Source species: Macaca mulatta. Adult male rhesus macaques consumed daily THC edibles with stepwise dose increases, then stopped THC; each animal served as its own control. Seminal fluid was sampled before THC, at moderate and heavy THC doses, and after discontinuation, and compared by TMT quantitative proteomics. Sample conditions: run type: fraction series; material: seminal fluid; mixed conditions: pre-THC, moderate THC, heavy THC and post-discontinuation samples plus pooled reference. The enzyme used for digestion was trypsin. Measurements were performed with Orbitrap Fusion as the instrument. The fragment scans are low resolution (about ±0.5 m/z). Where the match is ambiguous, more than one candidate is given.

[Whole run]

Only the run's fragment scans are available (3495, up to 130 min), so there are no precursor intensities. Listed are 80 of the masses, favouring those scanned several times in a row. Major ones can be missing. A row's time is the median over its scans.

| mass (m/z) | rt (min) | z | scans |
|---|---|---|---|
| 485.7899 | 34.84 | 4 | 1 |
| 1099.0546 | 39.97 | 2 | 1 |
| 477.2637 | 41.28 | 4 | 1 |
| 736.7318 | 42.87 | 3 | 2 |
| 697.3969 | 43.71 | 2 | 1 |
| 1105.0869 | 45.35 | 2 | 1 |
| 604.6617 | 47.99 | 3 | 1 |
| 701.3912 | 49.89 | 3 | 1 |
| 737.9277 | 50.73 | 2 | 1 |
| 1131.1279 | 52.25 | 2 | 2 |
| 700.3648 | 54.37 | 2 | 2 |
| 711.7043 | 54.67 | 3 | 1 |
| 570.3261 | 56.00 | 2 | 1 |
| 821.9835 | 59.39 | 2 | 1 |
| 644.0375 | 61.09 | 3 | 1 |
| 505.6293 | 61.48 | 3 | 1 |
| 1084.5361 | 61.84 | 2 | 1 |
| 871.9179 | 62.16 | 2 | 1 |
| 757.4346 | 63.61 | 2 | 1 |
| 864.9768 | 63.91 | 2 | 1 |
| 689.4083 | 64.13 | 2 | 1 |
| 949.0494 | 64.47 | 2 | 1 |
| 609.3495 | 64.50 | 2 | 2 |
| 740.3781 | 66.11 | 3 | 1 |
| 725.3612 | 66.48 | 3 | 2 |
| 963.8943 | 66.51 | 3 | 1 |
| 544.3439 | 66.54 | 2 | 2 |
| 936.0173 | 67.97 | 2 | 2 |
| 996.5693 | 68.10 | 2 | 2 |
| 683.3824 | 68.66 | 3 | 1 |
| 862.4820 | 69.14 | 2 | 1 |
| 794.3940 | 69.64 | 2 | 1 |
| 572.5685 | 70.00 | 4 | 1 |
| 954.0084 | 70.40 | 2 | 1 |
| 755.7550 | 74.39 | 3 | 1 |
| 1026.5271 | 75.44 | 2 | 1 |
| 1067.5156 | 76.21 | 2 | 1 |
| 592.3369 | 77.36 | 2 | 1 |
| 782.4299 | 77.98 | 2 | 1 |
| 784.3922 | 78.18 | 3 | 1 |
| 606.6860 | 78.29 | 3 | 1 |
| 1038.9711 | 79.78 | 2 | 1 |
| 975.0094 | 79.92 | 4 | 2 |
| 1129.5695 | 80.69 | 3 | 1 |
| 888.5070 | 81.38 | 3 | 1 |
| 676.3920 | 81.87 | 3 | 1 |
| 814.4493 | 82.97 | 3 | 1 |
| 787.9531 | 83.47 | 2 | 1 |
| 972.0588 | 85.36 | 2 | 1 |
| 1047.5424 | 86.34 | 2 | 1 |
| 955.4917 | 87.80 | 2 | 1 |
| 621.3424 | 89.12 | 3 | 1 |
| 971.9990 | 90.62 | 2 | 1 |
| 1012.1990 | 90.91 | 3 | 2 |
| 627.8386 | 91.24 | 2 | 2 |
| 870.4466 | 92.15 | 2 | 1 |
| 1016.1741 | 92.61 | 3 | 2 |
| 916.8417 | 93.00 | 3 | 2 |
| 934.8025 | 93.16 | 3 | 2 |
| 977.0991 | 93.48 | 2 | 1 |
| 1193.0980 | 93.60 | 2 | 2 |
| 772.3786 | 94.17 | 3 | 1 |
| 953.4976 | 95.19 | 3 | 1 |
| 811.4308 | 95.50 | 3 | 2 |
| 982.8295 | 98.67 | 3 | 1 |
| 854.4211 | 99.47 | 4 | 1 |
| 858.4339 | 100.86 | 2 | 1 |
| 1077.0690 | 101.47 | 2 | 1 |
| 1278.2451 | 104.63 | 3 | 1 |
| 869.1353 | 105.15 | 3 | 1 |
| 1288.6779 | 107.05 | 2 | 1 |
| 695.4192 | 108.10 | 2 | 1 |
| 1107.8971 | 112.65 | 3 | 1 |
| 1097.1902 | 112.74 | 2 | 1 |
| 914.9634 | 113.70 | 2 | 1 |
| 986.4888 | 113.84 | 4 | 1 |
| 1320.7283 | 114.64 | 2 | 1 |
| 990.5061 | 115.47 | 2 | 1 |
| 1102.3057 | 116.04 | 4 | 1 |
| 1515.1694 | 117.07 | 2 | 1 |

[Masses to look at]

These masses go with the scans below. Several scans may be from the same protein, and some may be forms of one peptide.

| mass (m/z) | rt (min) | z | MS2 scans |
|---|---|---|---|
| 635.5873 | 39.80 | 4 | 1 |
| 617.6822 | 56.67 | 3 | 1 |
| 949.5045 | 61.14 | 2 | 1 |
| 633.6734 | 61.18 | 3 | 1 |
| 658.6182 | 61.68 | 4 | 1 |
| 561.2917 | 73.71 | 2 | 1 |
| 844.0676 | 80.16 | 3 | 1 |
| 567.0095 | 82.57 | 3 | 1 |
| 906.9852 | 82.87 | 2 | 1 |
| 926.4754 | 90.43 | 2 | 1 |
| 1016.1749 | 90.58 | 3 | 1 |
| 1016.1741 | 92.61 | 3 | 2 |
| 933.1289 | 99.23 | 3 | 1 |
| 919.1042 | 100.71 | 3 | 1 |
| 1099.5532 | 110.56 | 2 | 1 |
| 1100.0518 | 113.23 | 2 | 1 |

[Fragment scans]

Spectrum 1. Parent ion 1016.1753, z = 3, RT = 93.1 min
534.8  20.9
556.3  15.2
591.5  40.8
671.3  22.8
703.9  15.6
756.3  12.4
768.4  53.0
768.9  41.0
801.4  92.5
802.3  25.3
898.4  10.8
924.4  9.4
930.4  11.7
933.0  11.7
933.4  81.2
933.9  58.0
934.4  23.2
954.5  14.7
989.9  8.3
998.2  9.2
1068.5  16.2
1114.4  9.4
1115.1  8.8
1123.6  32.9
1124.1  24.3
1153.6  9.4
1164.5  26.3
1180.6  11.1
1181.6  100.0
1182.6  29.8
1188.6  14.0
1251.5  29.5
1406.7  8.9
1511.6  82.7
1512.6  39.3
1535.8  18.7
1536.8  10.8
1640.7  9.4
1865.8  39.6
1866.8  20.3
Peptide call: (tmtpro)-NHN(deam)GLLNLPQEPYSFSEPAQQAMR - 90%
From: Lysosomal alpha-glucosidase (GAA, F7AD90)
Peak assignments: b8+ at 1181.6; y7+ at 801.4; y13+ at 1511.6; y16++ at 933.4; b11++ at 768.4; b8++ at 591.5; y16+ at 1865.8; y13+ isotope at 1512.6; b17++ at 1123.6; b8+ isotope at 1182.6; y11+ at 1251.5; y10+ at 1164.5; y7+ isotope at 802.3; b3+ at 671.3; b7++ at 534.8; y16+ isotope at 1866.8; b11+ at 1535.8; b7+ at 1068.5; b10++ at 703.9; b2+ at 556.3; b6+ at 954.5; y21++ at 1188.6; y13++ at 756.3; b14-H2O++ at 933.0; y8+ at 930.4; b11+ isotope at 1536.8; b13++ at 898.4; y16-H2O++ at 924.4; y14+ at 1640.7; a8+ at 1153.6; b17-H2O++ at 1114.4; b10+ at 1406.7; y17++ at 989.9

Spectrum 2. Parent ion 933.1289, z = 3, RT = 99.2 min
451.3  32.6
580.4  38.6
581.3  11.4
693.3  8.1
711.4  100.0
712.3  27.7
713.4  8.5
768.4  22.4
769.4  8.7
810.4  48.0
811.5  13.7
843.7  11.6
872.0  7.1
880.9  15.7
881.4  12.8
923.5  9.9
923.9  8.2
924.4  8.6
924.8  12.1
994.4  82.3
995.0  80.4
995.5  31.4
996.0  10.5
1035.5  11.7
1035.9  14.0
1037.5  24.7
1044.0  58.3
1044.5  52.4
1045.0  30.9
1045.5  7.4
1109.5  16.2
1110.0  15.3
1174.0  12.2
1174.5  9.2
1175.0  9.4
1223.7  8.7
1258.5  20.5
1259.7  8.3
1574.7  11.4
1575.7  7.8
Peptide call: (tmtpro)-GYNEPDDYSTQWNLVMEK(tmtpro) - 99%
From: Tetraspanin (EGK_10121, G7NL22)
Peak assignments: y3+ at 711.4; b14++ at 994.4; b15++ at 1044.0; y4+ at 810.4; y2+ at 580.4; y1+ at 451.3; y3+ isotope at 712.3; y6+ at 1037.5; b4+ at 768.4; b8+ at 1258.5; b16++ at 1109.5; b12++ at 880.9; y4+ isotope at 811.5; b17++ at 1174.0; b15-H2O++ or b15-NH3++ at 1035.5; b11+ at 1574.7; y2+ isotope at 581.3; y5+ at 923.5; y7+ at 1223.7; b4+ isotope at 769.4; b8+ isotope at 1259.7; y3-H2O+ at 693.3; b11+ isotope at 1575.7; b12-H2O++ at 872.0

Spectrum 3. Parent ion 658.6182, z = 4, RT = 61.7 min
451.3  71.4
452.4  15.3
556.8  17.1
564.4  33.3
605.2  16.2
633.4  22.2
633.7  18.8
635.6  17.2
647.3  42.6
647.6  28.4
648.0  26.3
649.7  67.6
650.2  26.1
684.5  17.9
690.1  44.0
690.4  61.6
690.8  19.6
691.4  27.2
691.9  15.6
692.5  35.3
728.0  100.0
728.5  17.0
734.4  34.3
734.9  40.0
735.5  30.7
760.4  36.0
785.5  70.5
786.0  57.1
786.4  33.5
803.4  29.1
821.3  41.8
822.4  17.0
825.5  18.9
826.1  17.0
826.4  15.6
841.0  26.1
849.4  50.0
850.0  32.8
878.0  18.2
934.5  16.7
Peptide call: (tmtpro)-ENADSLQTSLRPHADQLK(tmtpro) - 99%
From: Apolipoprotein A-IV (APOA4, F7FQN6)
Peak assignments: y1+ at 451.3; y11++ at 785.5; y12++ at 849.4; b5+ at 821.3; y10++ at 734.9; b11++ at 760.4; y3+ at 692.5; b4+ at 734.4; y2+ at 564.4; b5-H2O+ at 803.4; b15+++ at 647.6; y14+++ at 633.4; y7++ at 556.8; b5+ isotope at 822.4; b6+ at 934.5; y1+ isotope at 452.4

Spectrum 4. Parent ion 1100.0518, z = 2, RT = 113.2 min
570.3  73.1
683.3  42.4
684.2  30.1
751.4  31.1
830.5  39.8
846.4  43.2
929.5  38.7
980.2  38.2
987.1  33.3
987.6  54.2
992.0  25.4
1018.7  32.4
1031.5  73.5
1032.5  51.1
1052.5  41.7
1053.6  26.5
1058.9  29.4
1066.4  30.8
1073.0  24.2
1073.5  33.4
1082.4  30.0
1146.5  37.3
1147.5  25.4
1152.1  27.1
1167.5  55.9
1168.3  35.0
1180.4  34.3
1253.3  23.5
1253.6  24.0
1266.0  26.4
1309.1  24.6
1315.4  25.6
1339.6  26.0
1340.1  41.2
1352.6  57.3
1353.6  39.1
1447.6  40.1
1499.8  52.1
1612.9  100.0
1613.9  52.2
Peptide call: no peptide assigned

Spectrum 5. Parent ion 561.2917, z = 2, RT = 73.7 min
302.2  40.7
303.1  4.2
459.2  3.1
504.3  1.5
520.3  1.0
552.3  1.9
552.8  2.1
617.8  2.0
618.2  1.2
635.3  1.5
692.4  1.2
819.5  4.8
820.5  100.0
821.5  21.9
Peptide call: (tmtpro)-AQMGQPW - 98%
From: Lysosomal alpha-glucosidase (GAA, F7AD90)
Peak assignments: b5+ at 820.5; y2+ at 302.2; b5+ isotope at 821.5; b2+ at 504.3; b4+ at 692.4

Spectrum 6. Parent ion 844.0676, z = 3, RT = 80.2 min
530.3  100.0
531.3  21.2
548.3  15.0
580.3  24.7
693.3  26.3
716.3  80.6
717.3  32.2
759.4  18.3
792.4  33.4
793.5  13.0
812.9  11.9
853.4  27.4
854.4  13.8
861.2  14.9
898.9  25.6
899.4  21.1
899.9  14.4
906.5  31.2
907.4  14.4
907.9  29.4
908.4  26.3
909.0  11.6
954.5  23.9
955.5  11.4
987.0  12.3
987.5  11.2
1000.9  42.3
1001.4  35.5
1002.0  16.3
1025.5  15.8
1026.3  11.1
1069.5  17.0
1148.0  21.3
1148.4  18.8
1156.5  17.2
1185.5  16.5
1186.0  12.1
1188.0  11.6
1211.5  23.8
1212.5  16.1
Peptide call: (tmtpro)-C(cam)DLVNYSYGEATHWPNSGR - 99%
From: Tripeptidyl-peptidase 2 (TPP2, F7HFA8)
Peak assignments: y5+ at 530.3; y6+ at 716.3; b14++ at 1000.9; b4+ at 792.4; y6+ isotope at 717.3; b5+ at 906.5; b13++ at 907.9; y7+ at 853.4; b3+ at 693.3; b13-H2O++ at 898.9; b2+ at 580.3; y8+ at 954.5; y11+ at 1211.5; y5+ isotope at 531.3; b7+ at 1156.5; b6+ at 1069.5; y11+ isotope at 1212.5; y9+ at 1025.5; b5+ isotope at 907.4; y7+ isotope at 854.4; b4+ isotope at 793.5; y14++ at 812.9; y8+ isotope at 955.5; y9+ isotope at 1026.3

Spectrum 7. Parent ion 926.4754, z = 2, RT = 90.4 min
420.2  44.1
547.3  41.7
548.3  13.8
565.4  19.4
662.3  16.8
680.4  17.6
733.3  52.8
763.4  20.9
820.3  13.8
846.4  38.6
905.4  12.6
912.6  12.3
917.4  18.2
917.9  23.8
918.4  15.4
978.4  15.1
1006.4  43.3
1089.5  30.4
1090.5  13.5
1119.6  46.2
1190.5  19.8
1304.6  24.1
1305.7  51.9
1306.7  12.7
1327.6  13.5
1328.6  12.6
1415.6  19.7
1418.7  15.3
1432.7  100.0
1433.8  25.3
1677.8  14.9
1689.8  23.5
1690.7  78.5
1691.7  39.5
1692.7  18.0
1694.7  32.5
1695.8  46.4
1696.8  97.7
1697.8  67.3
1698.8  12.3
Peptide call: (tmtpro)-DQNTGWIGELGAMR - 99%
From: Amine oxidase (IL4I1, F6PJF4)
Peak assignments: y13+ at 1432.7; y7+ at 733.3; b9+ at 1305.7; b7+ at 1119.6; b1+ at 420.2; b6+ at 1006.4; y5+ at 547.3; y8+ at 846.4; y10+ at 1089.5; y13+ isotope at 1433.8; y12+ at 1304.6; b4+ at 763.4; y11+ at 1190.5; y13-NH3+ at 1415.6; parent-H2O++ at 917.4; b3+ at 662.3; b10+ at 1418.7; a6+ at 978.4; b13+ at 1677.8; b2+ at 548.3; b5+ at 820.3; y10+ isotope at 1090.5; b9+ isotope at 1306.7

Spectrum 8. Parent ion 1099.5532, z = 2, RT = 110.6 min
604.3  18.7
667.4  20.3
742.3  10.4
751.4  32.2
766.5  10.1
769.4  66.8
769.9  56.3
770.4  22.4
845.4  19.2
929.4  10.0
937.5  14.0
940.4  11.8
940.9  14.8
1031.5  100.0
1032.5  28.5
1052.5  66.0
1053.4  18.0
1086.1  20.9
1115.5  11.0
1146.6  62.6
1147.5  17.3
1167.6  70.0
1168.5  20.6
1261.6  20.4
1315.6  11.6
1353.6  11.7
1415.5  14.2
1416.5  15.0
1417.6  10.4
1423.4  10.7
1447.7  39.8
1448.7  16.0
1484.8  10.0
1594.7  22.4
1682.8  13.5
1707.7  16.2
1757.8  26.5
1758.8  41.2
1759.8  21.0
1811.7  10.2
Peptide call: (tmtpro)-GELFWDDGESLEVLER - 99%
From: Lysosomal alpha-glucosidase (GAA, F7AD90)
Peak assignments: y9+ at 1031.5; b7+ at 1167.6; b6+ at 1052.5; y10+ at 1146.6; y12+ at 1447.7; b4+ at 751.4; y9+ isotope at 1032.5; y13+ at 1594.7; b7+ isotope at 1168.5; y11+ at 1261.6; y7+ at 845.4; b3+ at 604.3; b6+ isotope at 1053.4; y10+ isotope at 1147.5; y14+ at 1707.7; y12+ isotope at 1448.7; b5+ at 937.5; b12+ at 1682.8; b9+ at 1353.6

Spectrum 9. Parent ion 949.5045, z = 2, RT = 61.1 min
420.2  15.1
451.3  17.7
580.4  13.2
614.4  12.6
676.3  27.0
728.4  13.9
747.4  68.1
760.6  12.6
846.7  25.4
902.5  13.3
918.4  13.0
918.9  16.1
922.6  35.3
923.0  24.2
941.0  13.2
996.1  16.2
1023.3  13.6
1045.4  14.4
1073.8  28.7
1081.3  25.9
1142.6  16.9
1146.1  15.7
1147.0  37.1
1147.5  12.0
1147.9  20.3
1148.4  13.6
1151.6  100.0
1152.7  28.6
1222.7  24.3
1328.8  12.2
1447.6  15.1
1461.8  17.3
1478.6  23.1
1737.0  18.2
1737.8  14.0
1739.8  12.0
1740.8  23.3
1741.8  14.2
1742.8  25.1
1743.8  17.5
Peptide call: (tmtpro)-DQQAPYYNYK(tmtpro) - 99%
From: Di-N-acetylchitobiase (EGK_21572, G8F195)
Peak assignments: y6+ at 1151.6; b4+ at 747.4; y6+ isotope at 1152.7; b3+ at 676.3; y7+ at 1222.7; y9+ at 1478.6; y1+ at 451.3; y9-NH3+ at 1461.8; a7+ at 1142.6; b1+ at 420.2; b9+ at 1447.6; y3+ at 728.4; y2+ at 614.4

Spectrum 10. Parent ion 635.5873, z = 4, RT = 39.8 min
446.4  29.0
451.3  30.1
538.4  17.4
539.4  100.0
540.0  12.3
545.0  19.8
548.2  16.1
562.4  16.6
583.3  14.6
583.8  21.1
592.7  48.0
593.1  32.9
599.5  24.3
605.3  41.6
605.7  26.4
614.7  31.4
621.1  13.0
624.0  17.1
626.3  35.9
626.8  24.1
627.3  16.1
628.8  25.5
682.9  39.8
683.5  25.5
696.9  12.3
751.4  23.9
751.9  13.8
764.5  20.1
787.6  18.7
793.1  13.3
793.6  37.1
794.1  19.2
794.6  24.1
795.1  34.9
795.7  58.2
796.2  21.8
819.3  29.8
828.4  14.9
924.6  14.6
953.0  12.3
Peptide call: (tmtpro)-GPK(tmtpro)PC(cam)TDHNC(cam)EPSK(tmtpro) - 98%
From: Zona pellucida binding protein (ZPBP, A0A5F7Z7R6)
Peak assignments: b9+++ at 539.4; b10+++ at 592.7; b7++ at 682.9; y1+ at 451.3; b3++ at 446.4; b8++ at 751.4; y4+ at 764.5; y2+ at 538.4; y5+ at 924.6; b11++ at 953.0

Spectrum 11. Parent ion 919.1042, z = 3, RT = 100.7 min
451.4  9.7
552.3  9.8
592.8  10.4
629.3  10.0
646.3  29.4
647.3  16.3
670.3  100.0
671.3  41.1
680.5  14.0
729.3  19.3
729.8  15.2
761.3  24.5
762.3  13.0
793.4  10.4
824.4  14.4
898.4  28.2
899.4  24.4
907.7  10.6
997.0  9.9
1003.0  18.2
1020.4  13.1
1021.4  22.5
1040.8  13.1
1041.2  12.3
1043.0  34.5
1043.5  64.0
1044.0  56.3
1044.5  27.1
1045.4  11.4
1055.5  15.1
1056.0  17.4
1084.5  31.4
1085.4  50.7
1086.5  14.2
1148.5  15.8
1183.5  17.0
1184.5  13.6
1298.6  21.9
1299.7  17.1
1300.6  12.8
Peptide call: no confident match

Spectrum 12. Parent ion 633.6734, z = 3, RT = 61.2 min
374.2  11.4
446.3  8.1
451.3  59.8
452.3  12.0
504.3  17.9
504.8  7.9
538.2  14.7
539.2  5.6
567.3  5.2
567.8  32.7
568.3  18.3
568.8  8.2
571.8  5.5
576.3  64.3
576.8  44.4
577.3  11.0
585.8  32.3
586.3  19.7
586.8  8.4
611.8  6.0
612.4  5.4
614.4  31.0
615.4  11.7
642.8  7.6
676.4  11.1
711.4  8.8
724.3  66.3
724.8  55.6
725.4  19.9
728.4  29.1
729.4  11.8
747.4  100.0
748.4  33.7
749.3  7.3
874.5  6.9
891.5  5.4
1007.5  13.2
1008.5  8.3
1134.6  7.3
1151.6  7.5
Peptide call: (tmtpro)-DQQAPYYNYK(tmtpro) isolated at M+1 - 99%
From: Di-N-acetylchitobiase (EGK_21572, G8F195)
Peak assignments: b4+ at 747.4; b9++ at 724.3; y6++ at 576.3; y1+ at 451.3; b4+ isotope at 748.4; b7++ at 585.8; y2+ at 614.4; y3+ at 728.4; b6++ at 504.3; b6+ at 1007.5; y1+ isotope at 452.3; y2+ isotope at 615.4; b4++ at 374.2; b3+ at 676.4; y3-NH3+ at 711.4; b6+ isotope at 1008.5; y4++ at 446.3; b8++ at 642.8; y6+ at 1151.6; y6-NH3+ at 1134.6; y4-NH3+ at 874.5; y7++ at 611.8; y4+ at 891.5; y6-H2O++ at 567.3

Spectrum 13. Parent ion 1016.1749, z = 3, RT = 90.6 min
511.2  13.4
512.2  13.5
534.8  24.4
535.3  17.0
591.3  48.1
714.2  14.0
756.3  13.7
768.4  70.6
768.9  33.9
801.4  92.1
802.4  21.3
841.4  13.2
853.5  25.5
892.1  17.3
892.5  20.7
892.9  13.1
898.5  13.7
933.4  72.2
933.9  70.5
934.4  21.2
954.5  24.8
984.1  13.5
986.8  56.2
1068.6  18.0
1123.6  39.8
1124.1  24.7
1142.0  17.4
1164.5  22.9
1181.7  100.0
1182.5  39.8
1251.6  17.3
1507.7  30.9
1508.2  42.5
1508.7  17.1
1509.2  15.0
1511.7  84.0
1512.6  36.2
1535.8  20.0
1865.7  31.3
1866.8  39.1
Same precursor as scan 1, but 3 min earlier. The peaks in common include scan 1's b17++, y7+, y10+, y11+, y13+, y13++, y16+ and y16++.
Peptide call: (tmtpro)-NHN(deam)GLLNLPQEPYSFSEPAQQAMR - 80%; or (tmtpro)-N(deam)HNGLLNLPQEPYSFSEPAQQAMR - 5%
The doubt is over which residue is modified.
From: Lysosomal alpha-glucosidase (GAA, F7AD90)
Peak assignments for the first candidate: b8+ at 1181.7; y7+ at 801.4; y13+ at 1511.7; y16++ at 933.4; b11++ at 768.4; b8++ at 591.3; b17++ at 1123.6; b8+ isotope at 1182.5; y16+ isotope at 1866.8; y13+ isotope at 1512.6; y16+ at 1865.7; a11+ at 1507.7; b6+ at 954.5; b7++ at 534.8; y10+ at 1164.5; y7+ isotope at 802.4; b11+ at 1535.8; b7+ at 1068.6; y11+ at 1251.6; y13++ at 756.3; b13++ at 898.5; b5+ at 841.4

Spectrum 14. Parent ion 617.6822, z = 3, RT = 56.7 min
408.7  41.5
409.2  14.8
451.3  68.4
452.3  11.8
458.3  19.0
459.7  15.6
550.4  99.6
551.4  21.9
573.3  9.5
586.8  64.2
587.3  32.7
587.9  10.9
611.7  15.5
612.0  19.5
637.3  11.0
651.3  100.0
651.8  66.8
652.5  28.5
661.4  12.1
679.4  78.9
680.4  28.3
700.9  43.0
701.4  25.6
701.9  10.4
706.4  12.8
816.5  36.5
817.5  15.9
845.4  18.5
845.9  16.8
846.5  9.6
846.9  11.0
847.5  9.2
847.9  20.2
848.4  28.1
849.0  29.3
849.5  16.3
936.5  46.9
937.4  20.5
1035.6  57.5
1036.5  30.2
Peptide call: (tmtpro)-NTWTEVHEVK(tmtpro) - 99%
From: Amine oxidase (IL4I1, F6PJF4)
Peak assignments: b8++ at 651.3; y2+ at 550.4; y3+ at 679.4; y1+ at 451.3; b7++ at 586.8; b6+ at 1035.6; b5+ at 936.5; b9++ at 700.9; y4+ at 816.5; b6+ isotope at 1036.5; y3+ isotope at 680.4; y2+ isotope at 551.4; b5+ isotope at 937.4; parent-H2O+++ at 612.0; y5++ at 458.3; y4+ isotope at 817.5; b5-H2O++ at 459.7; b3+ at 706.4; y3-H2O+ at 661.4; y1+ isotope at 452.3; y7++ at 573.3

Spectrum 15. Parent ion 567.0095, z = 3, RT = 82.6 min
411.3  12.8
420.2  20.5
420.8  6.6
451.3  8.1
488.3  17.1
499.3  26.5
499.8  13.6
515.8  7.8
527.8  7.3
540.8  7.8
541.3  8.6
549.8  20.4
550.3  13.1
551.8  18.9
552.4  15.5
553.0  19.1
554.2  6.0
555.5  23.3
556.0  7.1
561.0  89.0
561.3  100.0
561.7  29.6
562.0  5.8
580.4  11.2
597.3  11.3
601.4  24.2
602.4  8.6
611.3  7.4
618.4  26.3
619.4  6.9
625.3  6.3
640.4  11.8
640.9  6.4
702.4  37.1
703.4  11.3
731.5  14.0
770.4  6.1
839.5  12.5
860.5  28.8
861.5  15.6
Peptide call: (tmtpro)-DVVLEHTIVTLR - 99%
From: Tetraspanin (EGK_10121, G7NL22)
Peak assignments: parent-H2O+++ at 561.3; y6+ at 702.4; b5+ at 860.5; b6++ at 499.3; b3+ at 618.4; y5+ at 601.4; b1+ or y7++ at 420.2; b7++ at 549.8; y4+ at 488.3; b5+ isotope at 861.5; b4+ at 731.5; y7+ at 839.5; y11++ at 640.4; y6+ isotope at 703.4; b8-H2O++ at 597.3; y5+ isotope at 602.4; b3+ isotope at 619.4

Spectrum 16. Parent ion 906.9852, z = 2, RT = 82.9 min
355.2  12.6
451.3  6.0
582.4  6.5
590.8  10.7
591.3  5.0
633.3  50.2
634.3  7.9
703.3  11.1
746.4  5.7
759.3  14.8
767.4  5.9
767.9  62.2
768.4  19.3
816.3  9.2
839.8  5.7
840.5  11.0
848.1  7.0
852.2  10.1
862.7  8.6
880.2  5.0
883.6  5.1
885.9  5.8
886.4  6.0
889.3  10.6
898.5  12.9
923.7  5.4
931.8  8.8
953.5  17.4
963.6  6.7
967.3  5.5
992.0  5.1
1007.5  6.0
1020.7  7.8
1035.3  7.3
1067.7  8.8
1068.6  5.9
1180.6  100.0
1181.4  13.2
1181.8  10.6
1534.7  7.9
Peptide call: (tmtpro)-NHNGLLNLPQEPY - 99%
From: Lysosomal alpha-glucosidase (GAA, F7AD90)
Peak assignments: b8+ at 1180.6; b11++ at 767.9; y5+ at 633.3; b6+ at 953.5; b10++ at 703.3; b5+ at 840.5; b8++ at 590.8; b12++ at 816.3; b7+ at 1067.7; b11+ at 1534.7; y5+ isotope at 634.3; y6+ at 746.4

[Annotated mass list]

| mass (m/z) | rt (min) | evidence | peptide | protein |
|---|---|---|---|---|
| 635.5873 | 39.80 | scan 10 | (tmtpro)-GPK(tmtpro)PC(cam)TDHNC(cam)EPSK(tmtpro) | ZPBP |
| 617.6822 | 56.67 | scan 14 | (tmtpro)-NTWTEVHEVK(tmtpro) | IL4I1 |
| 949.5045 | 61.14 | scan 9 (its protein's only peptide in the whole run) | (tmtpro)-DQQAPYYNYK(tmtpro) | Di-N-acetylchitobiase (G8F195) (rests on one peptide) |
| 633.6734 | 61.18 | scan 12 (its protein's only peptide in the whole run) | (tmtpro)-DQQAPYYNYK(tmtpro) isolated at M+1 | Di-N-acetylchitobiase (G8F195) (rests on one peptide) |
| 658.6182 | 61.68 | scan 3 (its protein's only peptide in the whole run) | (tmtpro)-ENADSLQTSLRPHADQLK(tmtpro) | APOA4 (rests on one peptide) |
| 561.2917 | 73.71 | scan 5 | (tmtpro)-AQMGQPW | GAA |
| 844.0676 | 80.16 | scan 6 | (tmtpro)-C(cam)DLVNYSYGEATHWPNSGR | TPP2 |
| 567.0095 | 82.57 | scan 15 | (tmtpro)-DVVLEHTIVTLR | Tetraspanin (G7NL22) |
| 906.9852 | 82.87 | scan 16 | (tmtpro)-NHNGLLNLPQEPY | GAA |
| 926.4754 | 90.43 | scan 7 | (tmtpro)-DQNTGWIGELGAMR | IL4I1 |
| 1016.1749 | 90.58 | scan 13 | (tmtpro)-NHN(deam)GLLNLPQEPYSFSEPAQQAMR (site uncertain) | GAA |
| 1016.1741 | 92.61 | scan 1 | (tmtpro)-NHN(deam)GLLNLPQEPYSFSEPAQQAMR | GAA |
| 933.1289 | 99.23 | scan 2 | (tmtpro)-GYNEPDDYSTQWNLVMEK(tmtpro) | Tetraspanin (G7NL22) |
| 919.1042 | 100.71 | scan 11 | unknown | - |
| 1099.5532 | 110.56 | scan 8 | (tmtpro)-GELFWDDGESLEVLER | GAA |
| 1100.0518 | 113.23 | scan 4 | unknown | - |

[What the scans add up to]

- Scans 1, 5, 8, 13 and 16: 4 peptides of Lysosomal alpha-glucosidase (GAA, F7AD90). These scans cover residues 120-126, 673-696 and 855-870 of its 952 residues.
- Scans 2 and 15: 2 peptides of Tetraspanin (EGK_10121, G7NL22). These scans cover residues 117-128 and 133-150 of its 245 residues.
- Scans 7 and 14: 2 peptides of Amine oxidase (IL4I1, F6PJF4). These scans cover residues 125-138 and 166-175 of its 589 residues.